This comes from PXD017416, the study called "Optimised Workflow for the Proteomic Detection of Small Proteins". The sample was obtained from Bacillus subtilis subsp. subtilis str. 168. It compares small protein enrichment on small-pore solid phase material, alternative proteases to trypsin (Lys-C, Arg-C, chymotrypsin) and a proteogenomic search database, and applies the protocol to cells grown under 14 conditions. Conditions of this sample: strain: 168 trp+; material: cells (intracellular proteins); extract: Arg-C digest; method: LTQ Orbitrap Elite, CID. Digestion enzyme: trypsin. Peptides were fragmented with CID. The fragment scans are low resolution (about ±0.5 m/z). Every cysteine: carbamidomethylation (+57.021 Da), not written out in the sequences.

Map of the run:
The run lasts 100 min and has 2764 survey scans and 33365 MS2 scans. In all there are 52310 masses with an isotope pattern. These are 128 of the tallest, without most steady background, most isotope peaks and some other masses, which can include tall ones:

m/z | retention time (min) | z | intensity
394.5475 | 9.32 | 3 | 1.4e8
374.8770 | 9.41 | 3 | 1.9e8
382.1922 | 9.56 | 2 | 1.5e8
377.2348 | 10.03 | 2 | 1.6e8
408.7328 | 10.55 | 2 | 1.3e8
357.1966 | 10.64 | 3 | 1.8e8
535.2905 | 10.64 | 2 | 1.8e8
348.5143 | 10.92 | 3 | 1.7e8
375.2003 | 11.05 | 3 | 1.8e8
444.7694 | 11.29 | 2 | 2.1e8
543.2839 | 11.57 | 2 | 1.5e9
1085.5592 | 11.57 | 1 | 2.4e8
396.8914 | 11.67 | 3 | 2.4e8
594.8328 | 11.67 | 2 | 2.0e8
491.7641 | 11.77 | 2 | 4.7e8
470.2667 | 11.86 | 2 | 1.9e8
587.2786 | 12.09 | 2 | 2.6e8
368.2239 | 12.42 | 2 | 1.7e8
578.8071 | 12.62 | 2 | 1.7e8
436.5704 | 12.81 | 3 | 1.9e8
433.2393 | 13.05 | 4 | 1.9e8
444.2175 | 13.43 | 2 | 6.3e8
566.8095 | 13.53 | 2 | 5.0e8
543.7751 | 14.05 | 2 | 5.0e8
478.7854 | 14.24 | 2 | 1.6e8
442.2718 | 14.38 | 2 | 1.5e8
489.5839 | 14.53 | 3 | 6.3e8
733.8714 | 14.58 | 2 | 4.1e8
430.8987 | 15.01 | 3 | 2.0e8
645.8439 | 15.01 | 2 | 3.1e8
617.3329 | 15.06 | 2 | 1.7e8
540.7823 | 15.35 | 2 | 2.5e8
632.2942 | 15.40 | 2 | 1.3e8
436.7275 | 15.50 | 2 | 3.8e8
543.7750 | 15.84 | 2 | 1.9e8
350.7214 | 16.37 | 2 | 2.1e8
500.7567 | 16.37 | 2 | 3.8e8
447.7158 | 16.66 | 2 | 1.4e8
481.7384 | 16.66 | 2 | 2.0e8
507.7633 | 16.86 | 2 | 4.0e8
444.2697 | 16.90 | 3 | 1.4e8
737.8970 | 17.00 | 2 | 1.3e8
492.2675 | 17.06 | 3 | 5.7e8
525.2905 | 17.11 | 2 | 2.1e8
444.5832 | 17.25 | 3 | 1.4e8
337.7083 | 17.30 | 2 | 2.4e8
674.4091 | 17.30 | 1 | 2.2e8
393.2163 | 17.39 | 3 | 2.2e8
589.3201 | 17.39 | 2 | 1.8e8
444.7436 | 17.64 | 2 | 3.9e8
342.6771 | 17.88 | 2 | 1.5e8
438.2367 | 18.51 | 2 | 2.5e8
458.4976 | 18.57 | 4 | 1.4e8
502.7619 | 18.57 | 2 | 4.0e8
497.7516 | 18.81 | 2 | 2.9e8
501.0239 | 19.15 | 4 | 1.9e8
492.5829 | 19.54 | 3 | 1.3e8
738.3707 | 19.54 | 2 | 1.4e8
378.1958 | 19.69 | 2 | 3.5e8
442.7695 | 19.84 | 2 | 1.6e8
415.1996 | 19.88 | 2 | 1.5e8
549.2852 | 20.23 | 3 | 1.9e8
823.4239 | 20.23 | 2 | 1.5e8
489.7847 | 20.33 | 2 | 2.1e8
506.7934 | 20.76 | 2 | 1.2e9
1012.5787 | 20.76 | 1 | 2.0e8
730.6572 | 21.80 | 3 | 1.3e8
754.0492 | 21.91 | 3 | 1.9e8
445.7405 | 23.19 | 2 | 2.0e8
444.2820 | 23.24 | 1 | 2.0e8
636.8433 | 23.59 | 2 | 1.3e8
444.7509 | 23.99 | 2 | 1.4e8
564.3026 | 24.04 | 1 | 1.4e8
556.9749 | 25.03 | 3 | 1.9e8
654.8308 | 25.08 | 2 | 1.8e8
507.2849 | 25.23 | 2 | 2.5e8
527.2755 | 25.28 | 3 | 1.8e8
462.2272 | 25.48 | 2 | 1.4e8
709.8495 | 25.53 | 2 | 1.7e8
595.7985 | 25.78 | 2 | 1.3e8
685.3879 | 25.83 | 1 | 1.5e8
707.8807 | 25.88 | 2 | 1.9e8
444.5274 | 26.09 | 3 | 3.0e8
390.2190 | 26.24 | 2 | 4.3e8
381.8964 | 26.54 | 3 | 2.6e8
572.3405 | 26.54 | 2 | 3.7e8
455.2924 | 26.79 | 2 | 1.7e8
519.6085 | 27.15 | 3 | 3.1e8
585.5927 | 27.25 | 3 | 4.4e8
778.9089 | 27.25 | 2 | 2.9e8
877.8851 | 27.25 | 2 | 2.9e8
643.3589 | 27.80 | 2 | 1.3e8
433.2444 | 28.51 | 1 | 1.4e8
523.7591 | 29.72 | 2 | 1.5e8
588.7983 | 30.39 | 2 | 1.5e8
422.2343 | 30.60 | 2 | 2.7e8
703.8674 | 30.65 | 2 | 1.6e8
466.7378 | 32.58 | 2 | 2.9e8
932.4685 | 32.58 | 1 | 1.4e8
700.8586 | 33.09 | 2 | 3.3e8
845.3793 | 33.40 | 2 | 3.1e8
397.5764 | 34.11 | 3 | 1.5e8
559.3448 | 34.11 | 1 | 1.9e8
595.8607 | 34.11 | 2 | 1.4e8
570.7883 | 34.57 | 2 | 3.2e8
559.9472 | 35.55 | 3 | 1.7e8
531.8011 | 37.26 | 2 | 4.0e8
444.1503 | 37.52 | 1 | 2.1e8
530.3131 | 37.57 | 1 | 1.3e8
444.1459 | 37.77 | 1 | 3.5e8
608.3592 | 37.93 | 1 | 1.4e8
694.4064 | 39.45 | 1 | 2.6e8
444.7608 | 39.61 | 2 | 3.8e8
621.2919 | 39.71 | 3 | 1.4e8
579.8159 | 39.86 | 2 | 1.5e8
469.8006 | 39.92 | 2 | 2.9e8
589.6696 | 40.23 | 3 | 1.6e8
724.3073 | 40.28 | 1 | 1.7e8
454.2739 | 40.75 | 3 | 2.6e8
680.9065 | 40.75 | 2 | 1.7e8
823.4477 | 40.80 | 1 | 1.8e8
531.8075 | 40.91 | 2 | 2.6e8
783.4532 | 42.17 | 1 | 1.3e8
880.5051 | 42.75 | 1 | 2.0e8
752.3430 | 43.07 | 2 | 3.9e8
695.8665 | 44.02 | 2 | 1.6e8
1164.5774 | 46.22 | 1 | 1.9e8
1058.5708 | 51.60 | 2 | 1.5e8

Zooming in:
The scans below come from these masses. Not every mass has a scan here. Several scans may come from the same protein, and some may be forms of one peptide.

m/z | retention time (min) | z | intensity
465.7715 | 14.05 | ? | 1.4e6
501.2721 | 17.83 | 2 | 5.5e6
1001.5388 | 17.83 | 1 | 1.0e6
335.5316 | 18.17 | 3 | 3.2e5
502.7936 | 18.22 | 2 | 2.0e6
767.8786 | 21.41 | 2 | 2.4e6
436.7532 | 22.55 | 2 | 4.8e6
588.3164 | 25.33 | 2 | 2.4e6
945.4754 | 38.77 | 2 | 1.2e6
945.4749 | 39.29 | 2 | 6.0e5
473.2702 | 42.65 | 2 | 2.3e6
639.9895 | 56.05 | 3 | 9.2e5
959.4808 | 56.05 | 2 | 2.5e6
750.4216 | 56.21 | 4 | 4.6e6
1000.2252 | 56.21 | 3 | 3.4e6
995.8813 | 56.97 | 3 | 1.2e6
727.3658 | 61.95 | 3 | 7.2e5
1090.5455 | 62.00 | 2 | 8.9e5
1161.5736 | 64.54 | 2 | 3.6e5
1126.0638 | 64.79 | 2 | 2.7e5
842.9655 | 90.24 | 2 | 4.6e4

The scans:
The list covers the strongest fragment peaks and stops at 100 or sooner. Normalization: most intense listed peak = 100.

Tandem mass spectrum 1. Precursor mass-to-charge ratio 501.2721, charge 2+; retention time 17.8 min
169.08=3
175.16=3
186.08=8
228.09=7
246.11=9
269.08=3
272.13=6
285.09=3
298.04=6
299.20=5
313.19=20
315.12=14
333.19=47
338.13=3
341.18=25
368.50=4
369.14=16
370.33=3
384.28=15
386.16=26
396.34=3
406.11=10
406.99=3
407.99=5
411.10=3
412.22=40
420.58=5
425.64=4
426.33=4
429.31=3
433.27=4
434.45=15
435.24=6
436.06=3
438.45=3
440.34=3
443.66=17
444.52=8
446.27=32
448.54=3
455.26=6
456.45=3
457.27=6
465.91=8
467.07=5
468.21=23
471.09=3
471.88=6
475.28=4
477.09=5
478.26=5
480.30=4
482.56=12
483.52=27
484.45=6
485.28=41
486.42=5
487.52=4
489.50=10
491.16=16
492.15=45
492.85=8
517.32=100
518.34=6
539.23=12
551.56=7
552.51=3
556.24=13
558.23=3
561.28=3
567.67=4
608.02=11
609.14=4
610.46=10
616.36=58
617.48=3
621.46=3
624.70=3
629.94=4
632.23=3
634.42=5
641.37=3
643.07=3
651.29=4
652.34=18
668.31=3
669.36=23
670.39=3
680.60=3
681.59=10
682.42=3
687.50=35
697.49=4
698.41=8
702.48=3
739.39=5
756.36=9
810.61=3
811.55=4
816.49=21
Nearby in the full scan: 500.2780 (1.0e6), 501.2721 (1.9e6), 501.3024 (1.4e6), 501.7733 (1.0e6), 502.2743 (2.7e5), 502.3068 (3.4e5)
Sequence: ANEAVALSAR, 0.99
Fragment matches: 175.16 [y1] | 246.11 [y2] | 333.19 [y3] | 446.27 [y4] | 517.32 [y5] | 616.36 [y6] | 687.50 [y7] | 816.49 [y8] | 465.91 [y9(2+)] | 186.08 [b2] | 315.12 [b3] | 386.16 [b4] | 485.28 [b5] | 556.24 [b6] | 669.36 [b7] | 756.36 [b8] | 169.08 [b2-NH3] | 298.04 [b3-NH3] | 369.14 [b4-NH3] | 468.21 [b5-NH3] | 539.23 [b6-NH3] | 652.34 [b7-NH3] | 739.39 [b8-NH3] | 492.15 [precursor-H2O(2+)] | 370.33 [b4-NH3 M+1] | 486.42 [b5 M+1] | 518.34 [y5 M+1] | 617.48 [y6 M+1]

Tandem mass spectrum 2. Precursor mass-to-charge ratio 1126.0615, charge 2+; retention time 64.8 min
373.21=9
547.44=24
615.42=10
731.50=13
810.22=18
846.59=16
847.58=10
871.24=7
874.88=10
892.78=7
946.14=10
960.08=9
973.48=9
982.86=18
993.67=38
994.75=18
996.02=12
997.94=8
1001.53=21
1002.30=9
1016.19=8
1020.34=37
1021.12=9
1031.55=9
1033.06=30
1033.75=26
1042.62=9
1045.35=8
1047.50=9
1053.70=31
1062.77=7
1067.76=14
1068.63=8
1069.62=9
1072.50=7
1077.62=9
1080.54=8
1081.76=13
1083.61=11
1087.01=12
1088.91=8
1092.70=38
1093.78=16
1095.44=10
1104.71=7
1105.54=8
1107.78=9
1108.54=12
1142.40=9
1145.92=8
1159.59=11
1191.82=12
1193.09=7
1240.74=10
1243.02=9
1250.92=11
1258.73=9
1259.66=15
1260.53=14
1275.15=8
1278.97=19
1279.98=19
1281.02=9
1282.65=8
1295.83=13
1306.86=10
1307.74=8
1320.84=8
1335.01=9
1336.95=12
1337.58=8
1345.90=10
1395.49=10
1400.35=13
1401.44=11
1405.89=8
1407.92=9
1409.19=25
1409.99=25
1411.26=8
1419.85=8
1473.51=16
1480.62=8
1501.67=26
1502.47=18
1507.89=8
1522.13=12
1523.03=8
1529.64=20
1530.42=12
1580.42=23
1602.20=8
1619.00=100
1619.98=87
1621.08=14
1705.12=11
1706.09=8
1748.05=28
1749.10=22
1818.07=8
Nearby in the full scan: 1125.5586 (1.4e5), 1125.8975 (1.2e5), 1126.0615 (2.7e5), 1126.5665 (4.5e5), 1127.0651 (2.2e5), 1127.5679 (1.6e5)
Sequence: SVFGIEPNESVVFDAILMQR, 0.99
Fragment matches: 547.44 [y4] | 731.50 [y6] | 846.59 [y7] | 993.67 [y8] | 1092.70 [y9] | 1191.82 [y10] | 1407.92 [y12] | 1619.00 [y14] | 810.22 [y14(2+)] | 1748.05 [y15] | 973.48 [b9] | 1159.59 [b11] | 1258.73 [b12] | 1405.89 [b13] | 1705.12 [b16] | 1818.07 [b17] | 615.42 [b6-H2O] | 1042.62 [b10-H2O] | 1240.74 [b12-H2O] | 847.58 [y7 M+1] | 994.75 [y8 M+1] | 1093.78 [y9 M+1] | 1619.98 [y14 M+1] | 1706.09 [b16 M+1] | 1749.10 [y15 M+1]

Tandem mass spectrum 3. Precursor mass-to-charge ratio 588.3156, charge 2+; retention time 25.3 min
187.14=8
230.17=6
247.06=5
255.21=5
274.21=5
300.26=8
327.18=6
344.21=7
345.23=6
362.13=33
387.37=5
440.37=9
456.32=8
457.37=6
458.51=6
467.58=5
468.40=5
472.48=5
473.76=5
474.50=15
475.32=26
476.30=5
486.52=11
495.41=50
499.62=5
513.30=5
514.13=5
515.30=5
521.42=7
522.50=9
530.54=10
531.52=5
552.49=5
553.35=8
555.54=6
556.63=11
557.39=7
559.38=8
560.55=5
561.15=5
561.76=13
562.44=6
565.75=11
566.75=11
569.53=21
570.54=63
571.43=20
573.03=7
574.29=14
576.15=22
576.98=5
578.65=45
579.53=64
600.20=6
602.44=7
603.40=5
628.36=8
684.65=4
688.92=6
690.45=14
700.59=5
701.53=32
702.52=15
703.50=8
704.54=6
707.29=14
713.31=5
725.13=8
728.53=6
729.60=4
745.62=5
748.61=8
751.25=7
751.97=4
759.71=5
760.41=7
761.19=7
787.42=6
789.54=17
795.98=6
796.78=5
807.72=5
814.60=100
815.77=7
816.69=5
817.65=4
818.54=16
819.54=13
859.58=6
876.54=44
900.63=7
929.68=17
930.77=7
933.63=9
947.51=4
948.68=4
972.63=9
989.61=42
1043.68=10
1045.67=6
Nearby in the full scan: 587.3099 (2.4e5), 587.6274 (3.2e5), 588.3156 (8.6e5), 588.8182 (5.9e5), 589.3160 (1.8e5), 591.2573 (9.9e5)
Sequence: SVLSSKVIDNN, 0.99
Fragment matches: 362.13 [y3] | 475.32 [y4] | 574.29 [y5] | 702.52 [y6] | 789.54 [y7] | 876.54 [y8] | 989.61 [y9] | 495.41 [y9(2+)] | 187.14 [b2] | 300.26 [b3] | 387.37 [b4] | 474.50 [b5] | 602.44 [b6] | 701.53 [b7] | 814.60 [b8] | 929.68 [b9] | 1043.68 [b10] | 522.50 [b10(2+)] | 230.17 [y2-NH3] | 344.21 [y3-H2O] | 972.63 [y9-NH3] | 486.52 [y9-H2O(2+)] | 456.32 [b5-H2O] | 579.53 [precursor-H2O(2+)] | 476.30 [y4 M+1] | 703.50 [y6 M+1] | 815.77 [b8 M+1] | 930.77 [b9 M+1]

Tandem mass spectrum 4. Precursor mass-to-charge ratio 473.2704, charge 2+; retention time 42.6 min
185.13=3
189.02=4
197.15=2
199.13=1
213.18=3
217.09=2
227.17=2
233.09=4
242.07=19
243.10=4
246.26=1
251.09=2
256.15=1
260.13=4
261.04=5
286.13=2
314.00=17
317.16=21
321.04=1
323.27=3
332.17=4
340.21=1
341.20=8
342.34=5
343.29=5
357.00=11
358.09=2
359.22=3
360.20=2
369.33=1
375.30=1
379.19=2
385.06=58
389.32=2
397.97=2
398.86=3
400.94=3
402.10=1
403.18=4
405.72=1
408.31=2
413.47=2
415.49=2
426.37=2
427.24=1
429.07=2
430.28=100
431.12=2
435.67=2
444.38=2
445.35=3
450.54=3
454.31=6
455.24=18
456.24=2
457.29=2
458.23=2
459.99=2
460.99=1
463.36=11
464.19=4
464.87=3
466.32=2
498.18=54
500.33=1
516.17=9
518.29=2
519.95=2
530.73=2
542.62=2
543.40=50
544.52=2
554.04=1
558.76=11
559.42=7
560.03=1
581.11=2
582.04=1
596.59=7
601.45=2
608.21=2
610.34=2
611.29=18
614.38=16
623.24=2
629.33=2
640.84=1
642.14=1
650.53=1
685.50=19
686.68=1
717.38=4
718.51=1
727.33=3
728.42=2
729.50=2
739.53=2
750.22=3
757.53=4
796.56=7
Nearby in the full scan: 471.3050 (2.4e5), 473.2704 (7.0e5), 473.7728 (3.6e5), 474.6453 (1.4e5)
Sequence: EMAAILKGL, 0.99
Fragment matches: 189.02 [y2] | 317.16 [y3] | 430.28 [y4] | 543.40 [y5] | 614.38 [y6] | 685.50 [y7] | 261.04 [b2] | 332.17 [b3] | 403.18 [b4] | 516.17 [b5] | 629.33 [b6] | 757.53 [b7] | 314.00 [b3-H2O] | 385.06 [b4-H2O] | 498.18 [b5-H2O] | 611.29 [b6-H2O] | 233.09 [a2] | 431.12 [y4 M+1] | 544.52 [y5 M+1] | 686.68 [y7 M+1]

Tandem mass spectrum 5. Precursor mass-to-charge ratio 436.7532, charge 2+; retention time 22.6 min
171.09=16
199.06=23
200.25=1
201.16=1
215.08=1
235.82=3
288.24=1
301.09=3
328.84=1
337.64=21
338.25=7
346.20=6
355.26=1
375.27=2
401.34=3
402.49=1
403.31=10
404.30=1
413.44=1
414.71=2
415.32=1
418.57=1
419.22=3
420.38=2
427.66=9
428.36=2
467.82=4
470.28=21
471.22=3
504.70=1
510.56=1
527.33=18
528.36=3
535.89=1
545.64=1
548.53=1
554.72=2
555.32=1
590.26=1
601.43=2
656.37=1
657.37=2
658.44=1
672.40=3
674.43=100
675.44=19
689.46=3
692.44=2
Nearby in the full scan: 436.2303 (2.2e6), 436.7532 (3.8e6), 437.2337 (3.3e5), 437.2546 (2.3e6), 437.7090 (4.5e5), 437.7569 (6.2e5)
Sequence: VVFGPTPR, 0.98
Fragment matches: 470.28 [y4] | 235.82 [y4(2+)] | 527.33 [y5] | 674.43 [y6] | 337.64 [y6(2+)] | 199.06 [b2] | 346.20 [b3] | 403.31 [b4] | 601.43 [b6] | 171.09 [a2] | 427.66 [precursor-H2O(2+)] | 404.30 [b4 M+1] | 471.22 [y4 M+1] | 528.36 [y5 M+1] | 675.44 [y6 M+1]

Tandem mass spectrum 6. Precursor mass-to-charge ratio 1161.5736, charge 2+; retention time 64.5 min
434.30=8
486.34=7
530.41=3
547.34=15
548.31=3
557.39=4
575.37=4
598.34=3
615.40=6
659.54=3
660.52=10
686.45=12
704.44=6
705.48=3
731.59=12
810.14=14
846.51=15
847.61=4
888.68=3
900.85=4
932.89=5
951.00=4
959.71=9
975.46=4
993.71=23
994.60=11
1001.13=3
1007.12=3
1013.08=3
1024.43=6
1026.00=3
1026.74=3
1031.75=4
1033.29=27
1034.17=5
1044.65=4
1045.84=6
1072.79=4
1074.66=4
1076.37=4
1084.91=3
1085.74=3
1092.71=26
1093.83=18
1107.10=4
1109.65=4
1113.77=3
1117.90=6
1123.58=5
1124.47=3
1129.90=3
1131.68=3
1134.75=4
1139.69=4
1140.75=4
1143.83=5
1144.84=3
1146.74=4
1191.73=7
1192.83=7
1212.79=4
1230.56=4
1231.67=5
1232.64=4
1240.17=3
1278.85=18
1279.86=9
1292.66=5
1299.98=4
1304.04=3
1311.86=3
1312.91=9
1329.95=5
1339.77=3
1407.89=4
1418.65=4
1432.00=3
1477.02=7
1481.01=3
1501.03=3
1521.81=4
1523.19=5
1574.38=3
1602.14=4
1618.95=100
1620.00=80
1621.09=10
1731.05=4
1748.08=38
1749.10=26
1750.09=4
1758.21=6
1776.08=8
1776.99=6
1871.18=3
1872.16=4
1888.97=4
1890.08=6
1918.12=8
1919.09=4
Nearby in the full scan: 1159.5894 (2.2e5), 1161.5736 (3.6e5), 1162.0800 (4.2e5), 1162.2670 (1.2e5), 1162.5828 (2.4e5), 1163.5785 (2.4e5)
Compared with scan 2, this peptide measures about 71.02 Da heavier. The peaks in common include scan 2's y7, y8, y9, y10, y12, y14, y14(2+) and y15. Shifted by that mass: that scan's b9 to 1044.65 (b10 here), b12 to 1329.95 (b13 here), b13 to 1477.02 (b14 here), b16 to 1776.08 (b17 here).
Sequence: ASVFGIEPNESVVFDAILMQR, 0.99
Fragment matches: 434.30 [y3] | 547.34 [y4] | 660.52 [y5] | 731.59 [y6] | 846.51 [y7] | 993.71 [y8] | 1092.71 [y9] | 1191.73 [y10] | 1278.85 [y11] | 1407.89 [y12] | 1521.81 [y13] | 1618.95 [y14] | 810.14 [y14(2+)] | 1748.08 [y15] | 1918.12 [y17] | 959.71 [y17(2+)] | 1033.29 [y18(2+)] | 575.37 [b6] | 1044.65 [b10] | 1131.68 [b11] | 1329.95 [b13] | 1477.02 [b14] | 1776.08 [b17] | 530.41 [y4-NH3] | 1074.66 [y9-H2O] | 1731.05 [y15-NH3] | 557.39 [b6-H2O] | 686.45 [b7-H2O] | 1212.79 [b12-H2O] | 1311.86 [b13-H2O] | 1312.91 [b13-NH3] | 1871.18 [b18-H2O] | 548.31 [y4 M+1] | 847.61 [y7 M+1] | 994.60 [y8 M+1] | 1093.83 [y9 M+1] | 1279.86 [y11 M+1] | 1620.00 [y14 M+1] | 1749.10 [y15 M+1] | 1776.99 [b17 M+1] | 1919.09 [y17 M+1]

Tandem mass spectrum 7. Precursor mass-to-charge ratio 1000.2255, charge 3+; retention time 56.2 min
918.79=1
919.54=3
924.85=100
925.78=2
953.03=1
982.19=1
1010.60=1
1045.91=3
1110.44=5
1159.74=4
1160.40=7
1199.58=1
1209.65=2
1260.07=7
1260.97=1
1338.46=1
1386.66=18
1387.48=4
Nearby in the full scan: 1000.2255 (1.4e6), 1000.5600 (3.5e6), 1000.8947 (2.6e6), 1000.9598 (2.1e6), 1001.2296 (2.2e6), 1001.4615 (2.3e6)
Sequence: NIPGVTVVEANGINVLDVVNHEKLLITK, 0.90
Fragment matches: 1045.91 [y19(2+)] | 1110.44 [y20(2+)] | 1159.74 [y21(2+)] | 1209.65 [y22(2+)] | 1260.07 [y23(2+)] | 1386.66 [y26(2+)] | 924.85 [y16(2+) or y26(3+)]

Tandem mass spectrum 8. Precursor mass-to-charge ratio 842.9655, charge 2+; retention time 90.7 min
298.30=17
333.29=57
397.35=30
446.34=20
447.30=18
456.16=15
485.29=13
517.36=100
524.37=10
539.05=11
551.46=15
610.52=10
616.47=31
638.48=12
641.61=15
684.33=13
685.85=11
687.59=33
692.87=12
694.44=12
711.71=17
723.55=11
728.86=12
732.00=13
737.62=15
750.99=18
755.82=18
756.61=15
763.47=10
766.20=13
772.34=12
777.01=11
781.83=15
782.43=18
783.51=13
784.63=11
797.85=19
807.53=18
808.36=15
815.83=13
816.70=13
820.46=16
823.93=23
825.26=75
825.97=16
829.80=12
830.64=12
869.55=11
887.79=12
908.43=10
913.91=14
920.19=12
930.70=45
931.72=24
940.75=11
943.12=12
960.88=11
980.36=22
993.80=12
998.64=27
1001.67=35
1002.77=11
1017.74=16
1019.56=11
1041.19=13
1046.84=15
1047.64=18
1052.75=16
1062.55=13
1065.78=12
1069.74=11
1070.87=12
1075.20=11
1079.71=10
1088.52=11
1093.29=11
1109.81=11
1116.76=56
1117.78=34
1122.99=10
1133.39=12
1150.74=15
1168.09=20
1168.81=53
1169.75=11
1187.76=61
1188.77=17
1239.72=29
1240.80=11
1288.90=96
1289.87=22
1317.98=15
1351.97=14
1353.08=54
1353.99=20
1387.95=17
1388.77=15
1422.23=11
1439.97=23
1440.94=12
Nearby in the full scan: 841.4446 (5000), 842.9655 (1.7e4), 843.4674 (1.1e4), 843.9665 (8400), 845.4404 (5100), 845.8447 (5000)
Relative to scan 1, the neutral mass is about 683.39 Da heavier. The peaks in common include scan 1's y3, y4, y5, y6, y7 and y8. Moved by the same mass: that scan's b2 to 869.55 (b9 here), b3 to 998.64 (b10 here), b4 to 1069.74 (b11 here), b5 to 1168.81 (b12 here), b6 to 1239.72 (b13 here).
Sequence: ALIVTADANEAVALSAR, 0.99
Fragment matches: 333.29 [y3] | 446.34 [y4] | 517.36 [y5] | 616.47 [y6] | 687.59 [y7] | 816.70 [y8] | 930.70 [y9] | 1001.67 [y10] | 1116.76 [y11] | 1187.76 [y12] | 1288.90 [y13] | 1387.95 [y14] | 298.30 [b3] | 397.35 [b4] | 869.55 [b9] | 998.64 [b10] | 1069.74 [b11] | 1168.81 [b12] | 1239.72 [b13] | 1353.08 [b14] | 1439.97 [b15] | 551.46 [b6-H2O] | 737.62 [b8-H2O] | 1052.75 [b11-NH3] | 1150.74 [b12-H2O] | 931.72 [y9 M+1] | 1002.77 [y10 M+1] | 1117.78 [y11 M+1] | 1169.75 [b12 M+1] | 1188.77 [y12 M+1] | 1240.80 [b13 M+1] | 1289.87 [y13 M+1] | 1353.99 [b14 M+1] | 1388.77 [y14 M+1] | 1440.94 [b15 M+1]

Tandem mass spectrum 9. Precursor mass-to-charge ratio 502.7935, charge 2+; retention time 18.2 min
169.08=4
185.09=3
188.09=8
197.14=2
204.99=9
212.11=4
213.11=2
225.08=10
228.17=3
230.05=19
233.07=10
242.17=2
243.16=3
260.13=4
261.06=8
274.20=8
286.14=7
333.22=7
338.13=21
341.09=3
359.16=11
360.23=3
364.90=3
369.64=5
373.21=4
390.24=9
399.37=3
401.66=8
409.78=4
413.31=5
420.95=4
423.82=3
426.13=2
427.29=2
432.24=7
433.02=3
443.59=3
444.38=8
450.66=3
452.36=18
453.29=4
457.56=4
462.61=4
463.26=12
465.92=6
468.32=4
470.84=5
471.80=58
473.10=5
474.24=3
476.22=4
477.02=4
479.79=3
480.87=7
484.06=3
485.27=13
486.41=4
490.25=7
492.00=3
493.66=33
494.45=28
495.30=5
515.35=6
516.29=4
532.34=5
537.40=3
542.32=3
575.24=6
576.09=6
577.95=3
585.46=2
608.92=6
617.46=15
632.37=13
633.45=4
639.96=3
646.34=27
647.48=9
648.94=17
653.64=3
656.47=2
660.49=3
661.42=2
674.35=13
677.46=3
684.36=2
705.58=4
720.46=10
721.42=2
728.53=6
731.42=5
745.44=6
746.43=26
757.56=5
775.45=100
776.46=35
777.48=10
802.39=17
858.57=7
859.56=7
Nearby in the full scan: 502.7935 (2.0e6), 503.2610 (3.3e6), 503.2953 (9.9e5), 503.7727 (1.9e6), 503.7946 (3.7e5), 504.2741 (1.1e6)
Sequence: TKEMAAILK, 0.99
Fragment matches: 260.13 [y2] | 373.21 [y3] | 444.38 [y4] | 515.35 [y5] | 646.34 [y6] | 775.45 [y7] | 452.36 [y8(2+)] | 230.05 [b2] | 359.16 [b3] | 490.25 [b4] | 632.37 [b6] | 745.44 [b7] | 242.17 [y2-H2O] | 243.16 [y2-NH3] | 212.11 [b2-H2O] | 493.66 [precursor-H2O(2+)] | 360.23 [b3 M+1] | 633.45 [b6 M+1] | 647.48 [y6 M+1] | 776.46 [y7 M+1]

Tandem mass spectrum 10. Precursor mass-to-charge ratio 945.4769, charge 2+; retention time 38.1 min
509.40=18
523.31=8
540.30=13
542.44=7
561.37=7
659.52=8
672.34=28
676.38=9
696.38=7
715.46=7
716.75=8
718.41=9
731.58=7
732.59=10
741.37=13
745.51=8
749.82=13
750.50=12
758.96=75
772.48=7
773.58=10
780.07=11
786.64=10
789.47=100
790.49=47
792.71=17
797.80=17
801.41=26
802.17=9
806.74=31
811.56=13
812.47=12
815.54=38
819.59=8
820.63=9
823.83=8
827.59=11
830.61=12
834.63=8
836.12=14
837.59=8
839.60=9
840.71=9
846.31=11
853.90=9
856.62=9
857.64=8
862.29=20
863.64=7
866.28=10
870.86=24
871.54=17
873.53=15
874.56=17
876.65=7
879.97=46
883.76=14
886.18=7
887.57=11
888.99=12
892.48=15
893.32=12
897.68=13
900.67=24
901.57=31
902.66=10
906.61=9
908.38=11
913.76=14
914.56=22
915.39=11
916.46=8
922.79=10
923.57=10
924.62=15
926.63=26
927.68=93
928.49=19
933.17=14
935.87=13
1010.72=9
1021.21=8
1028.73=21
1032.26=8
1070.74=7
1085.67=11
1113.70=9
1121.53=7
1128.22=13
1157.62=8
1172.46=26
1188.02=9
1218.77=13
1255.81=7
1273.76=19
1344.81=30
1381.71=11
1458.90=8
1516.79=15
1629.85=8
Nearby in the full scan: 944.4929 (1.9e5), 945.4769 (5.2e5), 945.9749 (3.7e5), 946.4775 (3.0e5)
Sequence: PKVALYNQNGSTAGDIEL, 0.99
Fragment matches: 718.41 [y7] | 862.29 [y9] | 1218.77 [y12] | 1381.71 [y13] | 509.40 [b5] | 672.34 [b6] | 786.64 [b7] | 914.56 [b8] | 1028.73 [b9] | 1085.67 [b10] | 1172.46 [b11] | 1273.76 [b12] | 1344.81 [b13] | 1516.79 [b15] | 758.96 [b15(2+)] | 1629.85 [b16] | 815.54 [b16(2+)] | 879.97 [b17(2+)] | 1255.81 [b12-H2O] | 915.39 [b8 M+1]

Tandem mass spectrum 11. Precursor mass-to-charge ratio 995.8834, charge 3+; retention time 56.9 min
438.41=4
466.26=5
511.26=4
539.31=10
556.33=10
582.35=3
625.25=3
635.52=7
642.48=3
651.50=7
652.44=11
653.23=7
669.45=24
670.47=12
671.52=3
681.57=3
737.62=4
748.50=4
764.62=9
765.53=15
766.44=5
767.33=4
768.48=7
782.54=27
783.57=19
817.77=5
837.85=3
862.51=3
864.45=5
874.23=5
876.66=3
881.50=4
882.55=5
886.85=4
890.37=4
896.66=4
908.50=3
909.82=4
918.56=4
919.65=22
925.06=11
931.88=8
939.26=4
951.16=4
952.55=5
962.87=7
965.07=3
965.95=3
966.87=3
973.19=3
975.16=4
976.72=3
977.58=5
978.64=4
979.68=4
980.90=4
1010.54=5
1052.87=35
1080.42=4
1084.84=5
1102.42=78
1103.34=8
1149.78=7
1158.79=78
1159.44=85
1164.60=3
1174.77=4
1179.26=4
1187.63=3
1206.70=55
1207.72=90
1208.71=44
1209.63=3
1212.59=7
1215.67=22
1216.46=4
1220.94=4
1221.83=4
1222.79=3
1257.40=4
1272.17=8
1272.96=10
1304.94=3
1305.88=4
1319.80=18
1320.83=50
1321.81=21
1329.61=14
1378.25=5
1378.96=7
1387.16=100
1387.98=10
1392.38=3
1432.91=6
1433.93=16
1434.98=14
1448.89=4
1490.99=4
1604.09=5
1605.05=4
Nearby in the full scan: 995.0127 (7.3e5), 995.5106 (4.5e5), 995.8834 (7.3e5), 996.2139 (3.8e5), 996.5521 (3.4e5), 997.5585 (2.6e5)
Sequence: VIDNNIIVLEDLTLDTAKTKEMAAILK selected as M+1, 0.80; VIDN(deam)NIIVLEDLTLDTAKTKEMAAILK, 0.05
A deamidated peptide is hard to tell from a heavier isotope of the unmodified one.
Fragment matches (top candidate): 874.23 [y16(2+)] | 1052.87 [y19(2+)] | 1102.42 [y20(2+)] | 1158.79 [y21(2+)] | 1215.67 [y22(2+)] | 1329.61 [y24(2+)] | 1387.16 [y25(2+)] | 925.06 [y25(3+)] | 556.33 [b5] | 669.45 [b6] | 782.54 [b7] | 881.50 [b8] | 652.44 [b6-NH3] | 764.62 [b7-H2O] | 765.53 [b7-NH3] | 977.58 [b9-NH3] | 539.31 [b5-NH3 or y15-H2O(3+)] | 670.47 [b6 M+1] | 766.44 [b7-NH3 M+1] | 978.64 [b9-NH3 M+1]

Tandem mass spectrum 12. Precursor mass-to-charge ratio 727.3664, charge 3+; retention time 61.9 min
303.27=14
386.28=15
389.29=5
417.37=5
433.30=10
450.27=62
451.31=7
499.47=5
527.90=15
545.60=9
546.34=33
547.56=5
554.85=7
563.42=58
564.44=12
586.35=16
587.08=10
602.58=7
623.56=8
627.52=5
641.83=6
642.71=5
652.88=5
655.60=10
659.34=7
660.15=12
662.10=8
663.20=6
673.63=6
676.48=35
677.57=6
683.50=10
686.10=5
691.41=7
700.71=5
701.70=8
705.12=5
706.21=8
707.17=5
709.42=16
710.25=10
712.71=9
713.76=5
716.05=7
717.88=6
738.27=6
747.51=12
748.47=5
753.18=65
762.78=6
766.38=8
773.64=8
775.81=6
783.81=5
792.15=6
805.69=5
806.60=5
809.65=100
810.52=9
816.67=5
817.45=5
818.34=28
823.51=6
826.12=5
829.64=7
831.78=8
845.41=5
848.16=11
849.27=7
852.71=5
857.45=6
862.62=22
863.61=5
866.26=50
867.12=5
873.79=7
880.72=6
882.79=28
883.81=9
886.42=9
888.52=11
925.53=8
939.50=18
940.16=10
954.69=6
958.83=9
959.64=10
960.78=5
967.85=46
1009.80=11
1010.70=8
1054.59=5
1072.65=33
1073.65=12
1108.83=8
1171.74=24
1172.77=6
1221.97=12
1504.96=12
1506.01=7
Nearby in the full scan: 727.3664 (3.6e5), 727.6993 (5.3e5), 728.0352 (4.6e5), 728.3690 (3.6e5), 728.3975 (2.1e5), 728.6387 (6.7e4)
Sequence: VFGIEPNESVVFDAILM(ox)QR, 0.99
Fragment matches: 303.27 [y2] | 450.27 [y3] | 563.42 [y4] | 676.48 [y5] | 747.51 [y6] | 862.62 [y7] | 1108.83 [y9] | 554.85 [y9(2+)] | 712.71 [y12(2+)] | 818.34 [y14(2+)] | 882.79 [y15(2+)] | 967.85 [y17(2+)] | 417.37 [b4] | 546.34 [b5] | 886.42 [b8] | 1072.65 [b10] | 1171.74 [b11] | 586.35 [b11(2+)] | 660.15 [b12(2+)] | 1504.96 [b14] | 753.18 [b14(2+)] | 809.65 [b15(2+)] | 866.26 [b16(2+)] | 433.30 [y3-NH3] | 958.83 [y17-H2O(2+)] | 1054.59 [b10-H2O] | 527.90 [b10-H2O(2+)] | 451.31 [y3 M+1] | 564.44 [y4 M+1] | 677.57 [y5 M+1] | 748.47 [y6 M+1] | 863.61 [y7 M+1] | 1073.65 [b10 M+1] | 1172.77 [b11 M+1] | 1506.01 [b14 M+1]

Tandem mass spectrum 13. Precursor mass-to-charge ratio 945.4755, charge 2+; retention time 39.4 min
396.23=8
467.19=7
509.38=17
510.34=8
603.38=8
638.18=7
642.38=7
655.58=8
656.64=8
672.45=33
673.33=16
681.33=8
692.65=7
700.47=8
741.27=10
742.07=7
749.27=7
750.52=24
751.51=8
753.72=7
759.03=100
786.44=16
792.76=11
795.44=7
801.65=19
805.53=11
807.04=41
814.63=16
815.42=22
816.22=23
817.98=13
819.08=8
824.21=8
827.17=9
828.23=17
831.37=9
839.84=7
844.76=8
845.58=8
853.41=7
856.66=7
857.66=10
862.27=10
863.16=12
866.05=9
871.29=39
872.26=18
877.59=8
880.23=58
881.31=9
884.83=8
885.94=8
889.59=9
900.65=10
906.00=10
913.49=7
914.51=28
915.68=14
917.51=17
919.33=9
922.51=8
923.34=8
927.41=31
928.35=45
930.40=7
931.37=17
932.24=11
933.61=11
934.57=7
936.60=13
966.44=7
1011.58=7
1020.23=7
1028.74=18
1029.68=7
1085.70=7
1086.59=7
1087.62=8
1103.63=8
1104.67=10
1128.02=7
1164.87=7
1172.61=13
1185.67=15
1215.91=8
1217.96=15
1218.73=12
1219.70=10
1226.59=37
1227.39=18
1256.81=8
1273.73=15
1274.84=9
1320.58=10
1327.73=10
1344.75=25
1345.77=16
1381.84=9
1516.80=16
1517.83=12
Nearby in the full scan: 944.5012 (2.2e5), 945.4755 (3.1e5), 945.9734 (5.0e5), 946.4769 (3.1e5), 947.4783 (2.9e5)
Same precursor as scan 10. The peaks in common include scan 10's b9, b10, b11, b12, b13, b15, b15(2+) and b17(2+).
Sequence: PKVALYNQNGSTAGDIEL, 0.99
Fragment matches: 805.53 [y8] | 1104.67 [y11] | 396.23 [b4] | 509.38 [b5] | 672.45 [b6] | 786.44 [b7] | 914.51 [b8] | 1028.74 [b9] | 1085.70 [b10] | 1172.61 [b11] | 1273.73 [b12] | 1344.75 [b13] | 1516.80 [b15] | 759.03 [b15(2+)] | 880.23 [b17(2+)] | 700.47 [y7-H2O] | 1087.62 [y11-NH3] | 1011.58 [b9-NH3] | 1256.81 [b12-NH3] | 1327.73 [b13-NH3] | 936.60 [precursor-H2O(2+)] | 673.33 [b6 M+1] | 915.68 [b8 M+1] | 1029.68 [b9 M+1] | 1274.84 [b12 M+1] | 1345.77 [b13 M+1] | 1517.83 [b15 M+1]

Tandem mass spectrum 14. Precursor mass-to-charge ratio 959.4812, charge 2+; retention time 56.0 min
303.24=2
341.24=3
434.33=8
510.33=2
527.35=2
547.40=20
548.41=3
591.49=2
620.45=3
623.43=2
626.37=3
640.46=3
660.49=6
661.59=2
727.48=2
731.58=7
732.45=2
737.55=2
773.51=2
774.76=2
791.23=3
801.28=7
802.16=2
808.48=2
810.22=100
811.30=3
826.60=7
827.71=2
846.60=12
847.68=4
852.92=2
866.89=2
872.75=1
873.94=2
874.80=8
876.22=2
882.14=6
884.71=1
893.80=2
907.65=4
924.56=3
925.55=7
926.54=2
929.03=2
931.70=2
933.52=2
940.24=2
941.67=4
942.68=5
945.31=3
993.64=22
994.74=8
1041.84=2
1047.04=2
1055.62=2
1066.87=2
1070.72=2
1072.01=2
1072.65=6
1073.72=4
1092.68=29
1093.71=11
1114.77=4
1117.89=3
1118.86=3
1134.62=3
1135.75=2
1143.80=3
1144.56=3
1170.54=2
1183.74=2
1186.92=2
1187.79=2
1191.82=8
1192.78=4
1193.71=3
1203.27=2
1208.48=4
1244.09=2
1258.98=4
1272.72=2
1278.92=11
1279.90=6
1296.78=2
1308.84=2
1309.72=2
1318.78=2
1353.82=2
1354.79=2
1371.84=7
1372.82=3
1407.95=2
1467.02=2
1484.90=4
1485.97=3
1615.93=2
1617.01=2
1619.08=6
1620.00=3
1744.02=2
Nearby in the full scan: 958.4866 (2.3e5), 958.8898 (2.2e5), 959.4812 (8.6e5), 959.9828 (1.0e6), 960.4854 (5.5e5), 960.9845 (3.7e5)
Against scan 2, the neutral mass is about 333.16 Da lighter. The peaks in common include scan 2's y6, y7, y8, y9, y10, y12, y14 and y14(2+). Shifted by that mass: scan 2's b9 to 640.46 (b6 here), b11 to 826.60 (b8 here), b12 to 925.55 (b9 here), b13 to 1072.65 (b10 here), b16 to 1371.84 (b13 here).
Sequence: GIEPNESVVFDAILMQR, 0.99
Fragment matches: 434.33 [y3] | 547.40 [y4] | 660.49 [y5] | 731.58 [y6] | 846.60 [y7] | 993.64 [y8] | 1092.68 [y9] | 1191.82 [y10] | 1278.92 [y11] | 1407.95 [y12] | 1619.08 [y14] | 810.22 [y14(2+)] | 874.80 [y15(2+)] | 640.46 [b6] | 727.48 [b7] | 826.60 [b8] | 925.55 [b9] | 1072.65 [b10] | 1187.79 [b11] | 1371.84 [b13] | 1484.90 [b14] | 1615.93 [b15] | 1744.02 [b16] | 623.43 [b6-NH3] | 808.48 [b8-H2O] | 907.65 [b9-H2O] | 1353.82 [b13-H2O] | 548.41 [y4 M+1] | 661.59 [y5 M+1] | 732.45 [y6 M+1] | 827.71 [b8 M+1] | 847.68 [y7 M+1] | 926.54 [b9 M+1] | 994.74 [y8 M+1] | 1073.72 [b10 M+1] | 1093.71 [y9 M+1] | 1192.78 [y10 M+1] | 1279.90 [y11 M+1] | 1372.82 [b13 M+1] | 1485.97 [b14 M+1] | 1617.01 [b15 M+1] | 1620.00 [y14 M+1]

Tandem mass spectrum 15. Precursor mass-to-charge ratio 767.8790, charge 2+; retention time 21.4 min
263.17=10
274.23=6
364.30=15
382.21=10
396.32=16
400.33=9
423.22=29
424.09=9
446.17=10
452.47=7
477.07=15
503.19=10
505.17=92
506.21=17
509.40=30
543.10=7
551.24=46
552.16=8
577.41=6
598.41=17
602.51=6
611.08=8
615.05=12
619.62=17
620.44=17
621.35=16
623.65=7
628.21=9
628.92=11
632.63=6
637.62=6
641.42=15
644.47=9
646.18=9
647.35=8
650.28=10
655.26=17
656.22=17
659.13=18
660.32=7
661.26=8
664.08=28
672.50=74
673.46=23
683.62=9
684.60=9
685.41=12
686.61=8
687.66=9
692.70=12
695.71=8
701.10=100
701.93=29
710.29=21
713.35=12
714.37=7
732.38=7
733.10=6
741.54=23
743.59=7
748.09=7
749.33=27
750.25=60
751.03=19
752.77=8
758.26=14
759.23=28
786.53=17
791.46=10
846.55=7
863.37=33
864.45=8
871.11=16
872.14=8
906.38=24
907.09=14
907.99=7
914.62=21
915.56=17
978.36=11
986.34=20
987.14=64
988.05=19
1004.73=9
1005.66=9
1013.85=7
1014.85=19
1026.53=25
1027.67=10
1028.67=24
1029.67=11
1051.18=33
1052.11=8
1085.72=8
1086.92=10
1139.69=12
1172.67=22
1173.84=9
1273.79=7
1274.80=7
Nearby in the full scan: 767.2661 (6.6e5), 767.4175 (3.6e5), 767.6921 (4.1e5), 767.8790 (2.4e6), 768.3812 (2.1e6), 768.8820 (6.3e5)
Relative to scan 13, this peptide measures about 355.19 Da lighter. Recurring here: that scan's b5, b6, b7, b8, b9, b10, b11 and b12. Moved by the same mass: that scan's y11 to 749.33 (y8 here).
Sequence: PKVALYNQNGSTAGD, 0.99
Fragment matches: 621.35 [y7] | 749.33 [y8] | 863.37 [y9] | 1026.53 [y10] | 1139.69 [y11] | 396.32 [b4] | 509.40 [b5] | 672.50 [b6] | 786.53 [b7] | 914.62 [b8] | 1028.67 [b9] | 1085.72 [b10] | 1172.67 [b11] | 1273.79 [b12] | 732.38 [y8-NH3] | 644.47 [a6] | 759.23 [precursor-H2O(2+)] | 673.46 [b6 M+1] | 864.45 [y9 M+1] | 1027.67 [y10 M+1] | 1029.67 [b9 M+1] | 1173.84 [b11 M+1] | 1274.80 [b12 M+1]

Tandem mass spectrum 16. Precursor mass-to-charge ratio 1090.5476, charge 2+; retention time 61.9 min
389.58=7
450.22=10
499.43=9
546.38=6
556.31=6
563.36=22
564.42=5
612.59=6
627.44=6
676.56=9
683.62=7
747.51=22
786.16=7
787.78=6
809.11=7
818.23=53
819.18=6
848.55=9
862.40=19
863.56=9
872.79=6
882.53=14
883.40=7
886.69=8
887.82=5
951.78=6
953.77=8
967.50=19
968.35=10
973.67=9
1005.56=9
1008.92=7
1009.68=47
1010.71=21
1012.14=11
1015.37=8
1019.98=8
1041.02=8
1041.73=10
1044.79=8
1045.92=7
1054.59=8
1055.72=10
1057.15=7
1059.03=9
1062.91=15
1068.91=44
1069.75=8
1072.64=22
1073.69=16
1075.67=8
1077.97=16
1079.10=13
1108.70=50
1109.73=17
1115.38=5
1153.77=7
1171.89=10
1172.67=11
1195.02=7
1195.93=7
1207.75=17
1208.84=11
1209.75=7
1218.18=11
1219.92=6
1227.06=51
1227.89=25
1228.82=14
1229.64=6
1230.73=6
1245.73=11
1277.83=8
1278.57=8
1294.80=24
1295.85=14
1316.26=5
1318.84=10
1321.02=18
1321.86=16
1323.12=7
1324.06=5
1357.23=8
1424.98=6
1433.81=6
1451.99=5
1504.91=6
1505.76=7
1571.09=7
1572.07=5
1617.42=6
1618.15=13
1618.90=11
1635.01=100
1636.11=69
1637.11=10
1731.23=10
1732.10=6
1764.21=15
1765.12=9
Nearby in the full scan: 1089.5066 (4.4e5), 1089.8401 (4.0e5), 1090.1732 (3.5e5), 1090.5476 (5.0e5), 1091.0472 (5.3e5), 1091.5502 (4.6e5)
The same neutral mass as scan 12, at another charge and at about the same time. Recurring here: that scan's y4, y5, y6, y7, y9, y14(2+), y15(2+) and y17(2+).
Sequence: VFGIEPNESVVFDAILM(ox)QR, 0.99
Fragment matches: 450.22 [y3] | 563.36 [y4] | 676.56 [y5] | 747.51 [y6] | 862.40 [y7] | 1009.68 [y8] | 1108.70 [y9] | 1207.75 [y10] | 1294.80 [y11] | 1635.01 [y14] | 818.23 [y14(2+)] | 882.53 [y15(2+)] | 967.50 [y17(2+)] | 973.67 [b9] | 1072.64 [b10] | 1318.84 [b12] | 1433.81 [b13] | 1504.91 [b14] | 1277.83 [y11-NH3] | 1054.59 [b10-H2O] | 1153.77 [b11-H2O] | 564.42 [y4 M+1] | 863.56 [y7 M+1] | 1010.71 [y8 M+1] | 1073.69 [b10 M+1] | 1109.73 [y9 M+1] | 1208.84 [y10 M+1] | 1295.85 [y11 M+1] | 1636.11 [y14 M+1]

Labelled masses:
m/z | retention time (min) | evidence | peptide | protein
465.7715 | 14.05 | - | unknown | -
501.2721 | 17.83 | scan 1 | ANEAVALSAR | rplD
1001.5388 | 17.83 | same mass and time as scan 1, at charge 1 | ANEAVALSAR | rplD
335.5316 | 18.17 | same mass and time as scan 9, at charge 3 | TKEMAAILK | rplD
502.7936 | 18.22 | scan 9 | TKEMAAILK | rplD
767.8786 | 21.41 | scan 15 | PKVALYNQNGSTAGD | rplD
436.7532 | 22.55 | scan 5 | VVFGPTPR | rplD
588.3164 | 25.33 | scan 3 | SVLSSKVIDNN | rplD
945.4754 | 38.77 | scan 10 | PKVALYNQNGSTAGDIEL | rplD
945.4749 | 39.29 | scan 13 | PKVALYNQNGSTAGDIEL | rplD
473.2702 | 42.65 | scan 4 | EMAAILKGL | rplD
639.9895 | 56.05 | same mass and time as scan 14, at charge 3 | GIEPNESVVFDAILMQR | rplD
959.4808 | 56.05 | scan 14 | GIEPNESVVFDAILMQR | rplD
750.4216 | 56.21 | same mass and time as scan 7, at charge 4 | NIPGVTVVEANGINVLDVVNHEKLLITK | rplD
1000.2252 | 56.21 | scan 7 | NIPGVTVVEANGINVLDVVNHEKLLITK | rplD
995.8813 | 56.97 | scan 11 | VIDNNIIVLEDLTLDTAKTKEMAAILK selected as M+1 (uncertain) | rplD
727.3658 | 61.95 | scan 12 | VFGIEPNESVVFDAILM(ox)QR | rplD
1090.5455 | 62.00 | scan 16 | VFGIEPNESVVFDAILM(ox)QR | rplD
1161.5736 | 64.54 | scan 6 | ASVFGIEPNESVVFDAILMQR | rplD
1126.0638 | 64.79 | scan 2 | SVFGIEPNESVVFDAILMQR | rplD
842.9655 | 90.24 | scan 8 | ALIVTADANEAVALSAR | rplD

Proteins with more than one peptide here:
- Scans 1, 2, 3, 4, 5, 6, 7, 8, 9, 10, 11, 12, 13, 14, 15 and 16: 14 peptides of Large ribosomal subunit protein uL4 (rplD, P42921). These scans cover residues 2-19, 21-41, 88-95, 112-146 and 152-196 of its 207 residues.